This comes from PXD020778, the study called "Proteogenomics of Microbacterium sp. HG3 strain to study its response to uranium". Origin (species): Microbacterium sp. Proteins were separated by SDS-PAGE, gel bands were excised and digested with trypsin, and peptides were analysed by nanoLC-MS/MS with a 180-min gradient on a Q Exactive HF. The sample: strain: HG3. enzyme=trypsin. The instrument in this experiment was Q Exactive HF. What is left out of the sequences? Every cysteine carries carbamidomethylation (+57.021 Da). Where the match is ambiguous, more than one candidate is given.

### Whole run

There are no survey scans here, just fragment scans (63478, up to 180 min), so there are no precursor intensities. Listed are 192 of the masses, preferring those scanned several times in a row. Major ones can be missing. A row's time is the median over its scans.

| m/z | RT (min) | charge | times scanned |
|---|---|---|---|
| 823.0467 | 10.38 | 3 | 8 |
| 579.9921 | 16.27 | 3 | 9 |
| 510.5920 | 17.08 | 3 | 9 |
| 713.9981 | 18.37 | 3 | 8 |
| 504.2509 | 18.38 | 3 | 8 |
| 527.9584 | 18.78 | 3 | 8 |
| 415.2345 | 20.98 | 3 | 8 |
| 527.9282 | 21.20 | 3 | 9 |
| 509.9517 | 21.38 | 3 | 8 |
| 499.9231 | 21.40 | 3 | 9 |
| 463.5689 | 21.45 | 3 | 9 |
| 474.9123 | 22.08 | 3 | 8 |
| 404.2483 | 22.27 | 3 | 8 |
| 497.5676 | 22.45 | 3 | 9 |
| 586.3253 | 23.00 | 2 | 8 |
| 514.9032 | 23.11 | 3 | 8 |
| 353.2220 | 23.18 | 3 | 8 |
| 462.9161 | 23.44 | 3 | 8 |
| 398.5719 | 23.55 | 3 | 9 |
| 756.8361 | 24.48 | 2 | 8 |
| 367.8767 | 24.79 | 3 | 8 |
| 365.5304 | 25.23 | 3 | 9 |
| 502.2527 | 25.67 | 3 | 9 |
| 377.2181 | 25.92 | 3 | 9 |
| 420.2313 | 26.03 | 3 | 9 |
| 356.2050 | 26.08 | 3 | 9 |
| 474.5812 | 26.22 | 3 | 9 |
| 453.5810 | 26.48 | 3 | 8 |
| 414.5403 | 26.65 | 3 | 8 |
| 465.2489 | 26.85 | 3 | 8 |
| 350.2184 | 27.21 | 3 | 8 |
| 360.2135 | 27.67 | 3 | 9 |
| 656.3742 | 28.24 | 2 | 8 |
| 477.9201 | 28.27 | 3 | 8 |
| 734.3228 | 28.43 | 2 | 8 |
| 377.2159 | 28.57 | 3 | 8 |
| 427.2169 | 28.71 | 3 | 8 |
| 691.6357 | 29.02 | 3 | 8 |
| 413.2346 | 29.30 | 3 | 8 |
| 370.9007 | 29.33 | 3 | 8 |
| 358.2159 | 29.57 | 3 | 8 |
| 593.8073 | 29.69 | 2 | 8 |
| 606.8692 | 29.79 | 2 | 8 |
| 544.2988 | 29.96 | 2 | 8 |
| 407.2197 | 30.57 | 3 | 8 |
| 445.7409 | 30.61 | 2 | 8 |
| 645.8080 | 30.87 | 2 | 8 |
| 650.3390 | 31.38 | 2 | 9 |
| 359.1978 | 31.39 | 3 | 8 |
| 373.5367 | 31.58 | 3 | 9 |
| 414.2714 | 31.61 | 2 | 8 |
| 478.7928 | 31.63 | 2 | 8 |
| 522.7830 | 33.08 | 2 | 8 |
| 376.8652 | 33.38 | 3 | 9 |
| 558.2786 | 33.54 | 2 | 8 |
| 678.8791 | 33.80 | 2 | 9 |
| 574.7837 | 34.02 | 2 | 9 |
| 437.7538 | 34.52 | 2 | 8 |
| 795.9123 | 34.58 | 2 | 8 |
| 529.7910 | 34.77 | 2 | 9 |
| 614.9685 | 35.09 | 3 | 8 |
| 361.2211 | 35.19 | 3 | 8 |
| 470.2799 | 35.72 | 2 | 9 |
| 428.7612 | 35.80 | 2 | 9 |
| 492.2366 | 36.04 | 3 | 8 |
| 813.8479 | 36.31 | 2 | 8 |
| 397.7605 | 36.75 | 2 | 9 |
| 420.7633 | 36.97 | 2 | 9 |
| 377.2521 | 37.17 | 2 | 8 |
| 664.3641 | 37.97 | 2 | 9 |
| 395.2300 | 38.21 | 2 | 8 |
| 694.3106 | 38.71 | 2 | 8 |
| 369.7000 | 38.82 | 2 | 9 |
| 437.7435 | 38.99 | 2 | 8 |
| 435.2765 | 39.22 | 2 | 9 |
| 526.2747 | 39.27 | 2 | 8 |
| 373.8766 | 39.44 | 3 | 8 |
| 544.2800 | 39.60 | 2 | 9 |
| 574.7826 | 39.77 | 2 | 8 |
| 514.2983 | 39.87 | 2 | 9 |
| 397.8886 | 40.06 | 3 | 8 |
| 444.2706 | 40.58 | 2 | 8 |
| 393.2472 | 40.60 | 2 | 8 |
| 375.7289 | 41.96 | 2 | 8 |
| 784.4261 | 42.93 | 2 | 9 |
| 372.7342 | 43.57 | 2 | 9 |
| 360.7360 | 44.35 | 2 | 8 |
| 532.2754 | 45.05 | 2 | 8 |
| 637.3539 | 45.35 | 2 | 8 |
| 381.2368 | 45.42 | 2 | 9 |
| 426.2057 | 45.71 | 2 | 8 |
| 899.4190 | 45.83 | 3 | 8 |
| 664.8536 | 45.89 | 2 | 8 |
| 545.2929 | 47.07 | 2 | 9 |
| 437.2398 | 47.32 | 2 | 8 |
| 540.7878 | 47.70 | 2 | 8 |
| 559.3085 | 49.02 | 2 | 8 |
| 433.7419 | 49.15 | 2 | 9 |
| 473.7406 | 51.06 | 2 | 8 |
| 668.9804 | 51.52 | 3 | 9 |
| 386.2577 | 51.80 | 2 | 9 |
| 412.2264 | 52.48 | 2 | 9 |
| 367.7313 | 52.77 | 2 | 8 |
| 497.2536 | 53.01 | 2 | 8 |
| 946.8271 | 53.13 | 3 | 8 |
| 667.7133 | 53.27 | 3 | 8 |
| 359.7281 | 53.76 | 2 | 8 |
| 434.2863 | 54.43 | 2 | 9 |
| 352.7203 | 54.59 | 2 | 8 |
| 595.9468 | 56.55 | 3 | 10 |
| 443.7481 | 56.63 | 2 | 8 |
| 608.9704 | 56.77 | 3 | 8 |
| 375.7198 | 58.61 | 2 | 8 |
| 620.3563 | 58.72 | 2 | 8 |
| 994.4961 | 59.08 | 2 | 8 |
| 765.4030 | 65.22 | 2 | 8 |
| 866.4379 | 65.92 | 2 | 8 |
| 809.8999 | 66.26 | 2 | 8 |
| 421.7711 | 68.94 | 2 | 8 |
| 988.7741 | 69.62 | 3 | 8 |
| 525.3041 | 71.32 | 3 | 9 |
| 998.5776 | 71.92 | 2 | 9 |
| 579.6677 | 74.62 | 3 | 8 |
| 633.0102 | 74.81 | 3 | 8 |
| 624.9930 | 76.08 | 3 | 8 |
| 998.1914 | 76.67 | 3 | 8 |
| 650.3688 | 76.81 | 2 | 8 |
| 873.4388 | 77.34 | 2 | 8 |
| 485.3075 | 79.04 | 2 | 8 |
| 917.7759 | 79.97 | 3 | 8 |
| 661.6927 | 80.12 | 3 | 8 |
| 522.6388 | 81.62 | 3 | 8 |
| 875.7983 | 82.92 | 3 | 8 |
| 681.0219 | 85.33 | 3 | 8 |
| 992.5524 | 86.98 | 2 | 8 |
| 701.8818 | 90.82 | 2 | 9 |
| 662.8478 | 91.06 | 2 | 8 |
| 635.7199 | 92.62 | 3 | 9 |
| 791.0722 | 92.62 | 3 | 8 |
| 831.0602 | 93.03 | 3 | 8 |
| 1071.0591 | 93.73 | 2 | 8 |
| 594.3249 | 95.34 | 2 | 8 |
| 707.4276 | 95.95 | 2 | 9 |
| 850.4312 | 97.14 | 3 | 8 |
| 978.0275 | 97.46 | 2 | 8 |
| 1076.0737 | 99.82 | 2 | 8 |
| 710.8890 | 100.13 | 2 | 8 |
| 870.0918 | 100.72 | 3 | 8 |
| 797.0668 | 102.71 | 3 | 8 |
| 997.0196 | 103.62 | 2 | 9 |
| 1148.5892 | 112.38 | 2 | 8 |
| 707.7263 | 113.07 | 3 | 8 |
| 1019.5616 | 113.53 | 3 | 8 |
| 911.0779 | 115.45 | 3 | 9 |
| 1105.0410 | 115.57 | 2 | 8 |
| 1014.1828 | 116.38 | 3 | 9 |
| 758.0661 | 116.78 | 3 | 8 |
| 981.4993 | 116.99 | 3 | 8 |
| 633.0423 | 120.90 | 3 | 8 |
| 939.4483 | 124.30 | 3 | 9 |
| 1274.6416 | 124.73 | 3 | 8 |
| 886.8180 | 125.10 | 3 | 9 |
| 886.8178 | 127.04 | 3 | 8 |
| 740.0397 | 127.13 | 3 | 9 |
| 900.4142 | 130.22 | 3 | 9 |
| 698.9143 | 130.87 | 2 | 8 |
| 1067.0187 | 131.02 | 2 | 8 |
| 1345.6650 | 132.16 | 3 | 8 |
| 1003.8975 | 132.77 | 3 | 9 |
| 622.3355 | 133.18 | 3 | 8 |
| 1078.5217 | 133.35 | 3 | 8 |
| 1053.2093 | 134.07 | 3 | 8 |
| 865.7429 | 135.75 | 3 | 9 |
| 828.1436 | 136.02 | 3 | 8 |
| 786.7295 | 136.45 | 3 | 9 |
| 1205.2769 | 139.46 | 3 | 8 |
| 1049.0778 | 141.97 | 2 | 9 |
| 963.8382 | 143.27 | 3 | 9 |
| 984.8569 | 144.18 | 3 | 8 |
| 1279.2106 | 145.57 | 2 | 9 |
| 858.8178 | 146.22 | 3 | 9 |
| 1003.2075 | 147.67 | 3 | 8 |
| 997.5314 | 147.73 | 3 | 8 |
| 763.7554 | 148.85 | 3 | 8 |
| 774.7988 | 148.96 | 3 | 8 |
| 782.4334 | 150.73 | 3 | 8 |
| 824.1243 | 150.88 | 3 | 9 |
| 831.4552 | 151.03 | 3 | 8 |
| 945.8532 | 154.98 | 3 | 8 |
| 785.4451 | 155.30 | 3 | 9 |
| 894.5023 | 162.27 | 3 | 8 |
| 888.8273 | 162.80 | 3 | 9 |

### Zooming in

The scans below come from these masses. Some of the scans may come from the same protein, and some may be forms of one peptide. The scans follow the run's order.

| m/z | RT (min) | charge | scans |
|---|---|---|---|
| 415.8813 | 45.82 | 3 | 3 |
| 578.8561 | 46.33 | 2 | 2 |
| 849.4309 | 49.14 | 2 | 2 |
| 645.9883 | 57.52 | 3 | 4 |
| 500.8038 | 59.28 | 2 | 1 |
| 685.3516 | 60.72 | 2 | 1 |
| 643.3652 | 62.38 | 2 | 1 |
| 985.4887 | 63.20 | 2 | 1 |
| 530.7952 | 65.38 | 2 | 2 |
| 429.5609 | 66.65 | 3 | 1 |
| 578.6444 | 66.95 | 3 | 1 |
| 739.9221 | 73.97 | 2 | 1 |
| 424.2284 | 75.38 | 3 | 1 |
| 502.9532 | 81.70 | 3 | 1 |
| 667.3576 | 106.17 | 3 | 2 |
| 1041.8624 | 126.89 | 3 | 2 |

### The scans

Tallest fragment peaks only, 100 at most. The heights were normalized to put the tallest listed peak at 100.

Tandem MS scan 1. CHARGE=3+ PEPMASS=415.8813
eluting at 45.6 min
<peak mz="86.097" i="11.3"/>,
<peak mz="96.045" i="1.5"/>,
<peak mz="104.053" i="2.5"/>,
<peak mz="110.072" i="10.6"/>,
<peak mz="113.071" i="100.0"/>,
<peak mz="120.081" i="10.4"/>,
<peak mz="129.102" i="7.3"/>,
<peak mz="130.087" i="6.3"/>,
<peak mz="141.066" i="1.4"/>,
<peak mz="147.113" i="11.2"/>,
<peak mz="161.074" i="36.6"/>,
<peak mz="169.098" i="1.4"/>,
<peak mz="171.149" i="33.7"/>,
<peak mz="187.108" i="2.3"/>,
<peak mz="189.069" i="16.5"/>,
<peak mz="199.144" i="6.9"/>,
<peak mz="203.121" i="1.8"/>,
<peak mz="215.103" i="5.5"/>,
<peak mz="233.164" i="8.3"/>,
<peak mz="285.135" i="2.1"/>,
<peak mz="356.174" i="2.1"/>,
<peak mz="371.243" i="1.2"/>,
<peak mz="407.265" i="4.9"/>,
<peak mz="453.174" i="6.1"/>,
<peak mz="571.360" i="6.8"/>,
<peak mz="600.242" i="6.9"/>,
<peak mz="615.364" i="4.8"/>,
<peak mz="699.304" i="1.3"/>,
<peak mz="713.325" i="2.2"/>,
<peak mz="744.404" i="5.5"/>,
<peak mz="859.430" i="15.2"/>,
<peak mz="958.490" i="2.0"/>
Matched peaks:
161.074,a2
171.149,VV-CO internal
189.069,b2
859.430,y7
86.097,imm(L/I)
147.113,y1
110.072,imm(H)
120.081,imm(F)
129.102,y1-H2O
199.144,VV internal
130.087,y1-NH3
453.174,DEAH internal
744.404,y6
215.103,VD internal
407.265,y3
615.364,y5
104.053,imm(M)
187.108,VD-CO internal
356.174,AHF internal
285.135,HF internal
958.490,y8
Candidate: GMVVDEAHFIK
Certainty: confident
Protein: DEAD/DEAH box helicase (NMQ05_10520, A0ACD4B272, Microbacterium maritypicum)

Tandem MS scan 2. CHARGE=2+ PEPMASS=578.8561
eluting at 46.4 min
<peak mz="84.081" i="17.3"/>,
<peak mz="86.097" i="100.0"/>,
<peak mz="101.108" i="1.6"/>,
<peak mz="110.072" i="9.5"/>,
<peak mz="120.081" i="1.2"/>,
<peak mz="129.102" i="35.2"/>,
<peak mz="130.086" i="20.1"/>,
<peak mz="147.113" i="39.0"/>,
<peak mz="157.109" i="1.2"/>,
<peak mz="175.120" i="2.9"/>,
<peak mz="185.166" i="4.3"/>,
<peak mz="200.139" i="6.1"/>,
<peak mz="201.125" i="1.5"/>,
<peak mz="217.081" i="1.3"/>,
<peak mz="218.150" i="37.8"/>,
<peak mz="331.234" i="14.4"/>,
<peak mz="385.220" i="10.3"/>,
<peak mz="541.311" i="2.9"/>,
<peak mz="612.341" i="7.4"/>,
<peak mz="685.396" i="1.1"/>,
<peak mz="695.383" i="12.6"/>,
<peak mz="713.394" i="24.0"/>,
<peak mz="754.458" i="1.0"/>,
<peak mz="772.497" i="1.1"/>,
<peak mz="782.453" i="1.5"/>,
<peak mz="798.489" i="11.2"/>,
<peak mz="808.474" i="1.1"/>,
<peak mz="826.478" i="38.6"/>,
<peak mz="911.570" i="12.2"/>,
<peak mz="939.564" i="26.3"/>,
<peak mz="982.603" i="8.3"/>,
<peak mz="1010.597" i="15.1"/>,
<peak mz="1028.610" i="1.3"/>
Matched peaks:
86.097,imm(L/I)
147.113,y1
826.478,b8
218.150,y2
129.102,y1-H2O
939.564,b9
713.394,b7
130.086,y1-NH3
84.081,imm(K-NH3)
1010.597,b10
331.234,y3
695.383,b7-H2O
911.570,a9
798.489,a8
385.220,b3
982.603,y10-H2O
612.341,b6
200.139,y2-H2O
541.311,b5
101.108,imm(K)
201.125,y2-NH3
772.497,y8
808.474,b8-H2O
685.396,a7
Candidate: RLDGVATILAK
Certainty: confident
Protein: DEAD/DEAH box helicase (NMQ05_10520, A0ACD4B272, Microbacterium maritypicum)

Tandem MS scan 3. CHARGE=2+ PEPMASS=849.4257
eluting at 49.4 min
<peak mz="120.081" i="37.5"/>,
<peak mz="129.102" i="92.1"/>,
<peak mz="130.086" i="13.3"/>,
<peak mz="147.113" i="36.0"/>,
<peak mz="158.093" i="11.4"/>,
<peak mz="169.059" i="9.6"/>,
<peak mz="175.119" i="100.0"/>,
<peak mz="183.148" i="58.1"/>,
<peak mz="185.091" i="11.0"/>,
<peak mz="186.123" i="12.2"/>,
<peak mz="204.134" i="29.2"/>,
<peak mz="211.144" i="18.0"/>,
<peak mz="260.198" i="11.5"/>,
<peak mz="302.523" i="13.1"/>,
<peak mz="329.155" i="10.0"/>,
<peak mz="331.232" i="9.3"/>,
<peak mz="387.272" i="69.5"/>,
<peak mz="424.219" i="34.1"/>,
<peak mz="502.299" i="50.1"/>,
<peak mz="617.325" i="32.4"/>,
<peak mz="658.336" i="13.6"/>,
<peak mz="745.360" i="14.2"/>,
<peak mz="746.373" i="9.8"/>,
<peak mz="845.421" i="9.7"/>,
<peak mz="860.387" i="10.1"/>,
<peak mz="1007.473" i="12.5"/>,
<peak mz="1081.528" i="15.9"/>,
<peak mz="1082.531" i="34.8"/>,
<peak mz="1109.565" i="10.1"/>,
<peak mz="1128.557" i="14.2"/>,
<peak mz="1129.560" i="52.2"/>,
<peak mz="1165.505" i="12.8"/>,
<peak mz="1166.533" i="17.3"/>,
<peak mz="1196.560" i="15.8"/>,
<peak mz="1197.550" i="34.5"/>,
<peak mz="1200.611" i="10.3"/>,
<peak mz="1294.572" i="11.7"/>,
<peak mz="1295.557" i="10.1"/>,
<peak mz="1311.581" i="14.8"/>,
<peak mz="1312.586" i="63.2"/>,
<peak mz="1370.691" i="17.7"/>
Matched peaks:
175.119,y1
387.272,y3
502.299,y4
617.325,y5
1081.528,b11
1196.560,b12
1311.581,b13
1128.557,y10
158.093,y1-NH3
329.155,b3
Candidate: GDRGLAPGEIDDDIVR
Certainty: fairly confident
Protein: a variant or close relative of DEAD/DEAH box helicase (NMQ05_10520, A0ACD4B272, Microbacterium maritypicum)

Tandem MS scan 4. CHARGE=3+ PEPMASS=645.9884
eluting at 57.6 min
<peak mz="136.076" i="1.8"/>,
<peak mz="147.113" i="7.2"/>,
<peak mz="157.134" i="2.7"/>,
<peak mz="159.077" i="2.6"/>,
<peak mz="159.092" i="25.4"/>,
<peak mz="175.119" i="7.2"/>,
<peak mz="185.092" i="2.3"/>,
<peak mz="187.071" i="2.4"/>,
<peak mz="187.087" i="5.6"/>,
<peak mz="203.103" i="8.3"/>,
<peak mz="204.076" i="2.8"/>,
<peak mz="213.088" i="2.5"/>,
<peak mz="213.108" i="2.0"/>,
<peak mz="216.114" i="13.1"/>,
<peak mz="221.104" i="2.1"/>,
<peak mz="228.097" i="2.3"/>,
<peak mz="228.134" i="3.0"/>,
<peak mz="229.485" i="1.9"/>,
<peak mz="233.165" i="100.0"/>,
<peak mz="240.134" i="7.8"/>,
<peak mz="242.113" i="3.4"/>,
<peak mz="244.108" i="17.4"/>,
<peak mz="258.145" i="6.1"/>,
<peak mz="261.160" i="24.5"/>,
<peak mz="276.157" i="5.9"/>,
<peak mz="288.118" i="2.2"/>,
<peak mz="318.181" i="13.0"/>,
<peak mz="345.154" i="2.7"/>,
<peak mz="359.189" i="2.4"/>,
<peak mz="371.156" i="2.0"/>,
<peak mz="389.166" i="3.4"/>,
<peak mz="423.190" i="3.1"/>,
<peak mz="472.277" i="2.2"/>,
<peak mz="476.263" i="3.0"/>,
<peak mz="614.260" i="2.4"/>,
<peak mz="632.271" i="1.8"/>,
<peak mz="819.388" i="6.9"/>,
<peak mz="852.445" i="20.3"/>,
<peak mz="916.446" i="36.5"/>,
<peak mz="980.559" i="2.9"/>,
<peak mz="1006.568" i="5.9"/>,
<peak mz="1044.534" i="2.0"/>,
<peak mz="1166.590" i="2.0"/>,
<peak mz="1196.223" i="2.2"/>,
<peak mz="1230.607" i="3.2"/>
Matched peaks:
233.165,a2
916.446,y8
159.092,imm(W)
261.160,b2
852.445,y8-CH4SO
244.108,GW internal
216.114,GW-CO internal
318.181,b3
203.103,TT internal
147.113,y1
819.388,y7
258.145,y2-H2O
276.157,y2
389.166,TTGE internal
1230.607,y11
423.190,y3
345.154,GWT internal
159.077,TG internal
187.071,GE internal
185.092,TT-H2O internal
288.118,TGE internal
472.277,y4-CH4SO
1044.534,y9
Candidate: FLGWTTGEKPGPELM(ox)EK
Certainty: confident
Protein: DEAD/DEAH box helicase (NMQ05_10520, A0ACD4B272, Microbacterium maritypicum)

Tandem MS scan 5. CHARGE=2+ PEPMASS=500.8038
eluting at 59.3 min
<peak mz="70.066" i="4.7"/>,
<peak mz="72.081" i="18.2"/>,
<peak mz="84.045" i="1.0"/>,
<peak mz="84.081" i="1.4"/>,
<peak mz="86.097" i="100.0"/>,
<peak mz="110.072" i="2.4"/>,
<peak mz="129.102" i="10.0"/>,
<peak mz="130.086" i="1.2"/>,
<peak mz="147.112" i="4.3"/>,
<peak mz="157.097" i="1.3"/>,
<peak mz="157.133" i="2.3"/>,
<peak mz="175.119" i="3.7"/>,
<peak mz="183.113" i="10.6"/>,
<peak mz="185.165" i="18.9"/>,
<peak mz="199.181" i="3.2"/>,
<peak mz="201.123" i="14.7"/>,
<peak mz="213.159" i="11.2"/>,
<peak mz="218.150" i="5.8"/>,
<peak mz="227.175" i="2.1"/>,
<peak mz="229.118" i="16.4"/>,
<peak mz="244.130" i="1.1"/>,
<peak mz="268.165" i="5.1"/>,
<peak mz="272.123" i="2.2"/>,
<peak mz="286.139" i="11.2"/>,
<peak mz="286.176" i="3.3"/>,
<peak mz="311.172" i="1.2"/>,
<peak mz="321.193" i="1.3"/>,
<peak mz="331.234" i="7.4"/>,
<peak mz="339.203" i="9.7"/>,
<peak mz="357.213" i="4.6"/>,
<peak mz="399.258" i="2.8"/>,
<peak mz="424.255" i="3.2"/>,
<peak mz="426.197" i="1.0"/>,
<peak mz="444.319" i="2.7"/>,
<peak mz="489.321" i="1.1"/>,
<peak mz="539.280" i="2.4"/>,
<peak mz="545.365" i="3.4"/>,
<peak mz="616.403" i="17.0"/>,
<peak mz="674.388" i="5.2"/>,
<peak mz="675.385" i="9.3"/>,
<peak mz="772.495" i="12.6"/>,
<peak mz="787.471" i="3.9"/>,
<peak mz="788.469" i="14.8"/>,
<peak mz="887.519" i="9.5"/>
Against scan 2, the neutral mass is about 156.10 Da lighter. Shared peaks include that scan's y1, y2, y3 and y8. Shifted by that mass: scan 2's b3 to 229.118 (b2 here).
Matched peaks:
86.097,imm(L/I)
72.081,imm(V)
616.403,y6
229.118,b2
201.123,a2
772.495,y8
286.139,b3
129.102,y1-H2O
887.519,y9
331.234,y3
218.150,y2
268.165,ATI-H2O internal
147.112,y1
545.365,y5
286.176,ATI internal
199.181,IL-CO internal
399.258,ATIL internal
444.319,y4
539.280,b6-H2O
272.123,DGV internal
227.175,IL internal
84.081,imm(K-NH3)
157.097,GV internal
130.086,y1-NH3
Candidate: LDGVATILAK
Certainty: confident
Protein: DEAD/DEAH box helicase (NMQ05_10520, A0ACD4B272, Microbacterium maritypicum)

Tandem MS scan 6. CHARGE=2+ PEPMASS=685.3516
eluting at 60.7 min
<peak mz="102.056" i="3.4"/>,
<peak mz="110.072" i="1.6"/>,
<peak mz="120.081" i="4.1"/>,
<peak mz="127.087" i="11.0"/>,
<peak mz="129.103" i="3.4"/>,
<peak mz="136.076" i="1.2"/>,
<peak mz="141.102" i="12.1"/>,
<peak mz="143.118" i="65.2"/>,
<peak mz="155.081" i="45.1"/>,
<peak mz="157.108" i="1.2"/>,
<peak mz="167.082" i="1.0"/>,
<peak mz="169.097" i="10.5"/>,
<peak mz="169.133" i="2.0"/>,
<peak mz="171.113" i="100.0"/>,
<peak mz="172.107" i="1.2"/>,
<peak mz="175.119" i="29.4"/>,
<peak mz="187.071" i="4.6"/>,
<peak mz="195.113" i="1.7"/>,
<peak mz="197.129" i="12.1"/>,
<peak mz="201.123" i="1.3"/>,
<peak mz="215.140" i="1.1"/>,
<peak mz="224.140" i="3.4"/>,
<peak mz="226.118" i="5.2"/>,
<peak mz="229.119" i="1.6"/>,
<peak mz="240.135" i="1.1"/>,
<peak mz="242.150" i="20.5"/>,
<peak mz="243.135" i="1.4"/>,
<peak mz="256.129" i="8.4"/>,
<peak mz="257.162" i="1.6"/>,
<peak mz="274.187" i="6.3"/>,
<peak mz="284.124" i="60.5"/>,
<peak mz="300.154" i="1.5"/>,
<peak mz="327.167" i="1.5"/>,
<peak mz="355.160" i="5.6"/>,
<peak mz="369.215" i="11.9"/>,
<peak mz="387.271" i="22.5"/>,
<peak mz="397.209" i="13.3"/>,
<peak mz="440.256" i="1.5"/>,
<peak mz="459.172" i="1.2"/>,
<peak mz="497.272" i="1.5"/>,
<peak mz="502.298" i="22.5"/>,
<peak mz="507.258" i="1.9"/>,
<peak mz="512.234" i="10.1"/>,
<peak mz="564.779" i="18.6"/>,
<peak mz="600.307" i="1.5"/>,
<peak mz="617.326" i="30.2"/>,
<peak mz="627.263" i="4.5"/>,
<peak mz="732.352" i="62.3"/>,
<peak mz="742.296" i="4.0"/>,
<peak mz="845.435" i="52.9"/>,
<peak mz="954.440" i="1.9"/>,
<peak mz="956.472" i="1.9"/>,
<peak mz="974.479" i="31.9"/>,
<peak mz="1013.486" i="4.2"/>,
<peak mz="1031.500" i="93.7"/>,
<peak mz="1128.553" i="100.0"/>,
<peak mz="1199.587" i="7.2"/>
Against scan 3, this peptide measures about 328.15 Da lighter. Recurring here: that scan's y1, y3, y4, y5 and y10.
Matched peaks:
171.113,b2
1128.553,y10
1031.500,y9
143.118,a2
732.352,y6
284.124,PGE internal
845.435,y7
155.081,PG internal
974.479,y8
617.326,y5
175.119,y1
502.298,y4
387.271,y3
242.150,b3
564.779,y10 2+
397.209,PGEI internal
141.102,AP-CO internal
127.087,PG-CO internal
169.097,AP internal
512.234,PGEID internal
1199.587,y11
274.187,y2
355.160,APGE internal
226.118,APG internal
187.071,GE internal
627.263,PGEIDD internal
1013.486,y9-H2O
224.140,b3-H2O
102.056,imm(E)
956.472,y8-H2O
507.258,b6-H2O
257.162,y2-NH3
229.119,ID internal
300.154,GEI internal
243.135,EI internal
201.123,ID-CO internal
459.172,IDDD internal
157.108,y1-H2O
215.140,EI-CO internal
Candidate: GLAPGEIDDDIVR
Certainty: confident
Protein: a variant or close relative of DEAD/DEAH box helicase (NMQ05_10520, A0ACD4B272, Microbacterium maritypicum)

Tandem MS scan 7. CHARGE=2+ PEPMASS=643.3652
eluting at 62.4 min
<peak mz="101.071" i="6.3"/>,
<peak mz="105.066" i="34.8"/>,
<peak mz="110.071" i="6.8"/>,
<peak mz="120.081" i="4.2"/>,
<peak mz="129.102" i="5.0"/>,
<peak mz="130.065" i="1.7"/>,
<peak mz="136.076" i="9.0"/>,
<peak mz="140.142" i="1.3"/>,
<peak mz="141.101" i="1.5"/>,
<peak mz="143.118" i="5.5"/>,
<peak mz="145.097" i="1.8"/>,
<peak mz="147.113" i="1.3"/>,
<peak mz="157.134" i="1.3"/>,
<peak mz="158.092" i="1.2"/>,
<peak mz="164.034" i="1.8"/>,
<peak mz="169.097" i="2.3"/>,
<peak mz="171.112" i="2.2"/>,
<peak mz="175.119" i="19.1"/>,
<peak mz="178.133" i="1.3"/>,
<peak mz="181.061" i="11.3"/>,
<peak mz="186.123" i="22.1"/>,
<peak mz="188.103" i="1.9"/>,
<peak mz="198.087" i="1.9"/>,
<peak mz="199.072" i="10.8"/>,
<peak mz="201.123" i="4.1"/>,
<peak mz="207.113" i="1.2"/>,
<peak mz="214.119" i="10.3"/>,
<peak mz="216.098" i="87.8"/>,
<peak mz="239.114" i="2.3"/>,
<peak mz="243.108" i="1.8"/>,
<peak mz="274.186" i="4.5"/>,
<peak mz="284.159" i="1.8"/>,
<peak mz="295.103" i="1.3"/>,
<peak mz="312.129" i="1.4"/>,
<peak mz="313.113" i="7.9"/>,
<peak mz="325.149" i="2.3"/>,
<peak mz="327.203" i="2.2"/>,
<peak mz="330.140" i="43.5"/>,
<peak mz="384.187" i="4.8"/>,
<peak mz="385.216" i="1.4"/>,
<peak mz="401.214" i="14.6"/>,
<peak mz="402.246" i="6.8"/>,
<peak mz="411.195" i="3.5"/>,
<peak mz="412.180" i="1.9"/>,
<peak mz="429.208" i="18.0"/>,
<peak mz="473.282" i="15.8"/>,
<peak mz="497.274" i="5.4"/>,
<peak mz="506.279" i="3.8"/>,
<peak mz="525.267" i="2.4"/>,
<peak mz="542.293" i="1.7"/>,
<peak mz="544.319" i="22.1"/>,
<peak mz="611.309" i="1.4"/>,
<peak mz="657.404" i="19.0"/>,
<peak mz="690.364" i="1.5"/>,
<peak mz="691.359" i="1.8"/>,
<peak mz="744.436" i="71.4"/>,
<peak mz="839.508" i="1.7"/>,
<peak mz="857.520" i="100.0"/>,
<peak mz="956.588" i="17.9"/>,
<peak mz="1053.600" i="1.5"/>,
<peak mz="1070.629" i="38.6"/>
Matched peaks:
857.520,y8
216.098,b2
744.436,y7
330.140,b3
1070.629,y10
186.123,NV-CO internal
544.319,y5
175.119,y1
657.404,y6
429.208,b4
956.588,y9
473.282,y4
401.214,a4
199.072,b2-NH3
214.119,NV internal
313.113,b3-NH3
402.246,y3
101.071,imm(Q)
274.186,y2
201.123,LS internal
411.195,b4-H2O
525.267,b5-NH3
327.203,NVL internal
188.103,a2
198.087,b2-H2O
412.180,b4-NH3
243.108,QN internal
542.293,b5
839.508,y8-H2O
1053.600,y10-NH3
611.309,b6-H2O
312.129,b3-H2O
385.216,y3-NH3
158.092,y1-NH3
Candidate: SQNVLSLAAQVR
Certainty: confident
Protein: DEAD/DEAH box helicase (NMQ05_10520, A0ACD4B272, Microbacterium maritypicum)

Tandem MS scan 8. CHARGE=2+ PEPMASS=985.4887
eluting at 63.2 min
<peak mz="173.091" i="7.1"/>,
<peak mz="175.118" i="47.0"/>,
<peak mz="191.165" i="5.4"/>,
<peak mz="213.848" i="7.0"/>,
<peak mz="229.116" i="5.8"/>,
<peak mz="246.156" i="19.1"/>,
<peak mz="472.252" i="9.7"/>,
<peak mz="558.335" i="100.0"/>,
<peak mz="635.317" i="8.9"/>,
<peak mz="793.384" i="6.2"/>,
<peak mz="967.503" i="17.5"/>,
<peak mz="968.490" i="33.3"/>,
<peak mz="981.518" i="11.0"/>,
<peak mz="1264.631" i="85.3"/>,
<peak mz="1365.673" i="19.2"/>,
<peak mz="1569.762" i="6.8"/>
Matched peaks:
1264.631,y11
175.118,y1
1365.673,y12
246.156,y2
981.518,y8
472.252,y4
635.317,y5
173.091,AT internal
1569.762,y14
229.116,b2
Candidate: LDATGFTPADKAFYPEAR
Certainty: confident
Protein: DEAD/DEAH box helicase (NMQ05_10520, A0ACD4B272, Microbacterium maritypicum)

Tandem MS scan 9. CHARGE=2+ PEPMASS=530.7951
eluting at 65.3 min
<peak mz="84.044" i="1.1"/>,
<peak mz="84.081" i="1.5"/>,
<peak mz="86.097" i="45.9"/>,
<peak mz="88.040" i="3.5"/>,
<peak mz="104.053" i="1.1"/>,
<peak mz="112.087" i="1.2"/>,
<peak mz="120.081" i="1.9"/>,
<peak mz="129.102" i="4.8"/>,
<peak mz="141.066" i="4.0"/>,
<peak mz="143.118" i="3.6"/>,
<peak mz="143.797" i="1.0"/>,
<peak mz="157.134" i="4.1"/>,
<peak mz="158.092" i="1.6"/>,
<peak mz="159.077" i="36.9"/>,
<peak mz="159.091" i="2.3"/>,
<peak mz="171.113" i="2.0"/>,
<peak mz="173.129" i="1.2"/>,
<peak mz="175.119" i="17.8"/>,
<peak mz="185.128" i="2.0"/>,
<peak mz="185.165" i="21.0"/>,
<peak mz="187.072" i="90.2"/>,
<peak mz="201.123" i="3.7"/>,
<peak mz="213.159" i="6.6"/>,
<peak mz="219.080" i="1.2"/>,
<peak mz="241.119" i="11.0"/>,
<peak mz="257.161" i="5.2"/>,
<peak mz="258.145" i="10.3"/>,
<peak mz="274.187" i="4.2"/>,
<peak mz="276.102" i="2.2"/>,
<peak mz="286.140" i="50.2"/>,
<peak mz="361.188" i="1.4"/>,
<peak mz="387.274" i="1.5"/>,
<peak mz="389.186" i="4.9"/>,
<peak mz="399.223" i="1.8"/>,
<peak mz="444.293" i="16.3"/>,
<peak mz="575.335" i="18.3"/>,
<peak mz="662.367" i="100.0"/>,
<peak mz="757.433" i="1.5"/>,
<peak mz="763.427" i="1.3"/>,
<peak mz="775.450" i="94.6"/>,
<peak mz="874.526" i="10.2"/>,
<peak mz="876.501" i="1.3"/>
Matched peaks:
662.367,y6
775.450,y7
187.072,b2
286.140,b3
86.097,imm(L/I)
159.077,a2
185.165,VI-CO internal
575.335,y5
175.119,y1
444.293,y4
258.145,a3
874.526,y8
213.159,VI internal
257.161,y2-NH3
389.186,ISMG internal
274.187,y2
201.123,IS internal
143.118,AV-CO internal
88.040,a1
276.102,SMG internal
171.113,AV internal
399.223,b4
158.092,y1-NH3
757.433,y7-H2O
387.274,y3
219.080,SM internal
173.129,IS-CO internal
112.087,imm(R-NH3)
104.053,imm(M)
Candidate: DAVISMGIVR
Certainty: confident
Protein: DEAD/DEAH box helicase (NMQ05_10520, A0ACD4B272, Microbacterium maritypicum)

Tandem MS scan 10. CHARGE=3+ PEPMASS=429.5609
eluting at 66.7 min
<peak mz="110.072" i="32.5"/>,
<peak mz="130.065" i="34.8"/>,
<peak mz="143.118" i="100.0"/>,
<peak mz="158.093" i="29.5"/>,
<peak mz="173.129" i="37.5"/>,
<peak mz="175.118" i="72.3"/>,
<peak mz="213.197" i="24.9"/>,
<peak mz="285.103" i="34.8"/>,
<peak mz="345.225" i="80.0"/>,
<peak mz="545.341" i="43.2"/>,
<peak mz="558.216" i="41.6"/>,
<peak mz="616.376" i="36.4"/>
Matched peaks:
345.225,y3
175.118,y1
545.341,y5
558.216,b4
616.376,y6
285.103,b2
110.072,imm(H)
158.093,y1-NH3
Candidate: HM(ox)SWLASIGLR
Certainty: confident
Protein: DEAD/DEAH box helicase (NMQ05_10520, A0ACD4B272, Microbacterium maritypicum)

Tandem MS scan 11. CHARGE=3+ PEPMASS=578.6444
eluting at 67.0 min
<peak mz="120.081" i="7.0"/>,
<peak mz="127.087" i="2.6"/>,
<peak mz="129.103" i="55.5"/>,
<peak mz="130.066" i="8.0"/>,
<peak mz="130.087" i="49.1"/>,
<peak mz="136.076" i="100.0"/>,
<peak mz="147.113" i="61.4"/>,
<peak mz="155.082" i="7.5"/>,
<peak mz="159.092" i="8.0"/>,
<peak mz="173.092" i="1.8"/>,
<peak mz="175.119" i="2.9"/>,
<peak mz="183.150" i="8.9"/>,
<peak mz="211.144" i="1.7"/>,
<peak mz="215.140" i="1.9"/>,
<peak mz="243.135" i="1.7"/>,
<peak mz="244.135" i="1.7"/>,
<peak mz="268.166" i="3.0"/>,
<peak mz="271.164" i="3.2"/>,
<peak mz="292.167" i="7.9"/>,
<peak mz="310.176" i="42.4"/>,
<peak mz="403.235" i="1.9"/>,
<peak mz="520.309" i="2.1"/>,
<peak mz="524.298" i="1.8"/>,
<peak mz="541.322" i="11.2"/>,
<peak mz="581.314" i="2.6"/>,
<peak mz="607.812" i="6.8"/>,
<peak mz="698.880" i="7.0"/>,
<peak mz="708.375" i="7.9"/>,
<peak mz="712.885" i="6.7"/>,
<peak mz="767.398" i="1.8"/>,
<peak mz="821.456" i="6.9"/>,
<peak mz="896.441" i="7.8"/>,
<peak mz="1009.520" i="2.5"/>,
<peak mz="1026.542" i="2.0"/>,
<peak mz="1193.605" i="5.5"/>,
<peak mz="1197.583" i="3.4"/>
Matched peaks:
136.076,imm(Y)
147.113,y1
129.103,y1-H2O
130.087,y1-NH3
310.176,y2
541.322,b4
183.150,PL-CO internal
159.092,imm(W)
292.167,y2-H2O
708.375,y6
896.441,b7-NH3
155.082,GP internal
821.456,y7
607.812,b10 2+
712.885,b12 2+
1193.605,y10
1197.583,b10-NH3
271.164,b4 2+
268.166,GPL internal
581.314,b5-NH3
127.087,GP-CO internal
1009.520,b8-NH3
520.309,y4
1026.542,b8
215.140,EL-CO internal
524.298,b4-NH3
767.398,b6-NH3
243.135,EL internal
211.144,PL internal
Candidate: RRLDGWELMGPLYK
Certainty: fairly confident
Protein: DEAD/DEAH box helicase (NMQ05_10520, A0ACD4B272, Microbacterium maritypicum)

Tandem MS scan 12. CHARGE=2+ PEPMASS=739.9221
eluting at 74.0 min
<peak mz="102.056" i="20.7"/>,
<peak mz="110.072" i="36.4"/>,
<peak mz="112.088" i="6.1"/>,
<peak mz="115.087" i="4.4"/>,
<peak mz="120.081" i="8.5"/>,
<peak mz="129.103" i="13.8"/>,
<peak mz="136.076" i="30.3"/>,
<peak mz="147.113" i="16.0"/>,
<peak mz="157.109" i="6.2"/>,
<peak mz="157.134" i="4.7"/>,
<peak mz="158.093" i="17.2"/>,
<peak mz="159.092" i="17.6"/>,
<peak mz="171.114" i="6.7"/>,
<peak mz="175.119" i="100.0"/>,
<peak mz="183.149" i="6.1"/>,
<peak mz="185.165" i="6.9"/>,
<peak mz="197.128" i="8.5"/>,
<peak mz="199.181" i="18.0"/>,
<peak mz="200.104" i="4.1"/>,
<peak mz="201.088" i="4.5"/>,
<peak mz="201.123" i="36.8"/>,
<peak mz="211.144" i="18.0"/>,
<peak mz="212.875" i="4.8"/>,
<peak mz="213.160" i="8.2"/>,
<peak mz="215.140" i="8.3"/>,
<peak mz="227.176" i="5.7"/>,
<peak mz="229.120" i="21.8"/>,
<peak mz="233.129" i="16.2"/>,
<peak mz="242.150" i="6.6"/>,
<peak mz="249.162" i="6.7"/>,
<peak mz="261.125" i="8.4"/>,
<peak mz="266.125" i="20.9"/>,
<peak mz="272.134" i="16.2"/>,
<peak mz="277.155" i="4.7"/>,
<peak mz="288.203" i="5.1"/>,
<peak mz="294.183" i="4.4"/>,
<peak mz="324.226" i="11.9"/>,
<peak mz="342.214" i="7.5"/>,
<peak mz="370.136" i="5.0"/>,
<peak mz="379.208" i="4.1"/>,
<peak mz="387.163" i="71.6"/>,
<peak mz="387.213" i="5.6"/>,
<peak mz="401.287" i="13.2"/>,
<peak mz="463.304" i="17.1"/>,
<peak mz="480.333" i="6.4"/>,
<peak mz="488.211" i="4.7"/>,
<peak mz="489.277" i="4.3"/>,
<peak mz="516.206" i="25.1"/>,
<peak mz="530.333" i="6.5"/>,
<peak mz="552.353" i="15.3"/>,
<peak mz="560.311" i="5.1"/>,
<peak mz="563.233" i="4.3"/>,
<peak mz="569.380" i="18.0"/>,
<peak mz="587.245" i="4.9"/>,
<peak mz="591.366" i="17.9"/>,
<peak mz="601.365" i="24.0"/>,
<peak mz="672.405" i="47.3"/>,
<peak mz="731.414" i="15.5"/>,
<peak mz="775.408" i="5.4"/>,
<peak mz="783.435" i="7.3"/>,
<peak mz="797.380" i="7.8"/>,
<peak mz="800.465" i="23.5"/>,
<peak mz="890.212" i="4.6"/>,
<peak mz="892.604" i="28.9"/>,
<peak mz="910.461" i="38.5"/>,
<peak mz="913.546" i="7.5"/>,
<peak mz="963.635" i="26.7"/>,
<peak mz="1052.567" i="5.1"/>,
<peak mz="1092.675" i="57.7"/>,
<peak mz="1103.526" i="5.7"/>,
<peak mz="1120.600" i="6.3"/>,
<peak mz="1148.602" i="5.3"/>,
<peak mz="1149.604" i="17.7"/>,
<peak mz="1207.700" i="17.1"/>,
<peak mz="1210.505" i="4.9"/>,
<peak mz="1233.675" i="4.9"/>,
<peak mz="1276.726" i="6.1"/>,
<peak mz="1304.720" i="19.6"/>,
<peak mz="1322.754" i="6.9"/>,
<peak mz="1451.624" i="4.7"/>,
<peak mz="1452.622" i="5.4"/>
Matched peaks:
175.119,y1
387.163,b3
1092.675,y10
910.461,b8
892.604,y8
963.635,y9
516.206,b4
102.056,imm(E)
1304.720,b12
199.181,LI-CO internal
569.380,y5
211.144,PL internal
158.093,y1-NH3
1207.700,y11
272.134,b2
731.414,precursor-NH3 2+
552.353,y5-NH3
324.226,PLI internal
797.380,b7
342.214,y3-NH3
1322.754,y12
1120.600,b10
157.109,y1-H2O
183.149,PL-CO internal
1276.726,a12
112.088,imm(R-NH3)
227.176,LI internal
370.136,b3-NH3
1233.675,b11
587.245,b5
488.211,a4
201.088,EA internal
Candidate: RDDEAPLIPILAR
Certainty: confident
Protein: DEAD/DEAH box helicase (NMQ05_10520, A0ACD4B272, Microbacterium maritypicum)

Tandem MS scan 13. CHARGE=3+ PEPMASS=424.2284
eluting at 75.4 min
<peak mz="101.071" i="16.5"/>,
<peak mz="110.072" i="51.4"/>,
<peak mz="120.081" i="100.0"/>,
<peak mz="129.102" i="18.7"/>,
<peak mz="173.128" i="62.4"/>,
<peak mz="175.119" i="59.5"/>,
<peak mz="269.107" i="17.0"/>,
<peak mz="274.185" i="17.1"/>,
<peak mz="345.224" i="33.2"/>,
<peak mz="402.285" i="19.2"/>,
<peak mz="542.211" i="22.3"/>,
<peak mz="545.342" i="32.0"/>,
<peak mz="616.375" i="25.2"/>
Against scan 10, the neutral mass is about 16.00 Da lighter. Recurring here: that scan's y1, y3, y5 and y6. Shifted by that mass: scan 10's b2 to 269.107, b4 to 542.211.
Matched peaks:
175.119,y1
110.072,imm(H)
345.224,y3
545.342,y5
616.375,y6
542.211,b4
269.107,b2
Candidate: HMSWLASIGLR
Certainty: confident
Protein: DEAD/DEAH box helicase (NMQ05_10520, A0ACD4B272, Microbacterium maritypicum)

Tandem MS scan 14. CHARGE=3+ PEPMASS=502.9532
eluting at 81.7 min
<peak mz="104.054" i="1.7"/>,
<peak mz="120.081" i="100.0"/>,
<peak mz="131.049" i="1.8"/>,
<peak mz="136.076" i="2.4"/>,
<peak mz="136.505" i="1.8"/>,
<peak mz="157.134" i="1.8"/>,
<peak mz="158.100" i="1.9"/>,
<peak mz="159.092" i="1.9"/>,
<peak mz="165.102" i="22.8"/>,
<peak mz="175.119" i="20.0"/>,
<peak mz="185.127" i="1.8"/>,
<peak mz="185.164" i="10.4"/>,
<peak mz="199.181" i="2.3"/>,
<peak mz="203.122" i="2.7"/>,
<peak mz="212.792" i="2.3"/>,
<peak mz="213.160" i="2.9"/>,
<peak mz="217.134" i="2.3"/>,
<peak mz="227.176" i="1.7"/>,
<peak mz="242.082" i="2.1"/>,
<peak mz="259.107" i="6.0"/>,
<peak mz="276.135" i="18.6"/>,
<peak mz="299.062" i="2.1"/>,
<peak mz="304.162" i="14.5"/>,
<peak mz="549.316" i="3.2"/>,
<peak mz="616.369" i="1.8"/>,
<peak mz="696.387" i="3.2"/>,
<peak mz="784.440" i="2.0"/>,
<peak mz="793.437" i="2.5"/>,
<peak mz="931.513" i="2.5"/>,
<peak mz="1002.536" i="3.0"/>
Matched peaks:
120.081,imm(F)
175.119,y1
276.135,b2
304.162,y2
185.164,VI-CO internal
259.107,b2-NH3
1002.536,y8-NH3
213.160,VI internal
931.513,y7-NH3
784.440,y6-NH3
616.369,y10 2+
157.134,IA-CO internal
185.127,IA internal
Candidate: FQVIAFLVREER
Certainty: fairly confident
Protein: DEAD/DEAH box helicase (NMQ05_10520, A0ACD4B272, Microbacterium maritypicum)

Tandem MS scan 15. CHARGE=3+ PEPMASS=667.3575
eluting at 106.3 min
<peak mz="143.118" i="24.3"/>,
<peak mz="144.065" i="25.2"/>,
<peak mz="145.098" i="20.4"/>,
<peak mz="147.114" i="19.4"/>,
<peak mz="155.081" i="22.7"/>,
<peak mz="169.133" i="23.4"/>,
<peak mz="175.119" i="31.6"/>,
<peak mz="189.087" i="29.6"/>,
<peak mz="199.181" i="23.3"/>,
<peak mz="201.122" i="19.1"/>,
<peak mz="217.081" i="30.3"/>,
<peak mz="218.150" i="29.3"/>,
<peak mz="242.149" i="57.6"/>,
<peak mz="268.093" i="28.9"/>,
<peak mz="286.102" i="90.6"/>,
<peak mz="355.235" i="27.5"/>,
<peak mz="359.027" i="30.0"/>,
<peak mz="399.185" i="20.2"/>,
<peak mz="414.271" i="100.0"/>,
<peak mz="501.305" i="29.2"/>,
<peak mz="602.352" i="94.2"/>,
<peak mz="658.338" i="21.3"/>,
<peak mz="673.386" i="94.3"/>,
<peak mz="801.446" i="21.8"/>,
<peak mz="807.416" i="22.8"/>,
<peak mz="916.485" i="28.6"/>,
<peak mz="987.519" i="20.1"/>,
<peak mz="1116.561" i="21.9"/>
Matched peaks:
414.271,y4
673.386,y7
602.352,y6
286.102,b3-H2O
242.149,y5-H2O 2+
217.081,b2
189.087,a2
218.150,y2
501.305,y5
916.485,y9
355.235,LIQ internal
1116.561,y11
801.446,y8
658.338,b6
399.185,b4-H2O
987.519,y10
147.114,y1
201.122,y2-NH3
Candidate: DTSLIQLLEADQATSPVAK
Certainty: confident
Protein: DEAD/DEAH box helicase (NMQ05_10520, A0ACD4B272, Microbacterium maritypicum)

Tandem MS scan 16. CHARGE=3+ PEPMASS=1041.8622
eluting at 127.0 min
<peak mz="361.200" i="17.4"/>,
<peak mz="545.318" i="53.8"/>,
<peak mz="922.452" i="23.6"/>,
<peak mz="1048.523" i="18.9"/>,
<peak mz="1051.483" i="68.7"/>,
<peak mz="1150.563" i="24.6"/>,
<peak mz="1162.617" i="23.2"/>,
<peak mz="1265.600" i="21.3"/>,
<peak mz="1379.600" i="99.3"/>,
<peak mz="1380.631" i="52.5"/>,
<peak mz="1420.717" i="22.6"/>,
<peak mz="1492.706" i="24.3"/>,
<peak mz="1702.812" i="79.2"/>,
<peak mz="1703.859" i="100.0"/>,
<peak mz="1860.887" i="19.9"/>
Matched peaks:
1379.600,y11
1702.812,y14
1051.483,y8
545.318,y4
1150.563,y9
1492.706,y12
922.452,y7
1420.717,b14
1265.600,y10
1860.887,y16
1048.523,b10
361.200,y2
Candidate: TPGHNPLM(ox)LALTGTPLINDVEDFDAIWR picked at isotope +1
Certainty: fairly confident

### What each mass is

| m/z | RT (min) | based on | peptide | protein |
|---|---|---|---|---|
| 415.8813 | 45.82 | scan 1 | GMVVDEAHFIK | DEAD/DEAH box helicase (A0ACD4B272) |
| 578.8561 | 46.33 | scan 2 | RLDGVATILAK | DEAD/DEAH box helicase (A0ACD4B272) |
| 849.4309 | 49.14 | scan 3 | GDRGLAPGEIDDDIVR | a variant or close relative of DEAD/DEAH box helicase (A0ACD4B272) |
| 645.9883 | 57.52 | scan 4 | FLGWTTGEKPGPELM(ox)EK | DEAD/DEAH box helicase (A0ACD4B272) |
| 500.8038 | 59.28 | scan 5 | LDGVATILAK | DEAD/DEAH box helicase (A0ACD4B272) |
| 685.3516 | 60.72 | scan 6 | GLAPGEIDDDIVR | a variant or close relative of DEAD/DEAH box helicase (A0ACD4B272) |
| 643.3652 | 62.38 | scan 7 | SQNVLSLAAQVR | DEAD/DEAH box helicase (A0ACD4B272) |
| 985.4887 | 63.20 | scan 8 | LDATGFTPADKAFYPEAR | DEAD/DEAH box helicase (A0ACD4B272) |
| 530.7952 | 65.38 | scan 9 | DAVISMGIVR | DEAD/DEAH box helicase (A0ACD4B272) |
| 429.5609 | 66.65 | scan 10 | HM(ox)SWLASIGLR | DEAD/DEAH box helicase (A0ACD4B272) |
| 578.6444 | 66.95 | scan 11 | RRLDGWELMGPLYK | DEAD/DEAH box helicase (A0ACD4B272) |
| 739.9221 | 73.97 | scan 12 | RDDEAPLIPILAR | DEAD/DEAH box helicase (A0ACD4B272) |
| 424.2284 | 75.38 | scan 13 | HMSWLASIGLR | DEAD/DEAH box helicase (A0ACD4B272) |
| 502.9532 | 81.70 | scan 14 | FQVIAFLVREER | DEAD/DEAH box helicase (A0ACD4B272) |
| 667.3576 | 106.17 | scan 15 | DTSLIQLLEADQATSPVAK | DEAD/DEAH box helicase (A0ACD4B272) |
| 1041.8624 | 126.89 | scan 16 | TPGHNPLM(ox)LALTGTPLINDVEDFDAIWR picked at isotope +1 | - |

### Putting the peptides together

- Scans 1, 2, 3, 4, 5, 6, 7, 8, 9, 10, 11, 12, 13, 14 and 15: 14 peptides of DEAD/DEAH box helicase (NMQ05_10520, A0ACD4B272, Microbacterium maritypicum) or of its close relatives.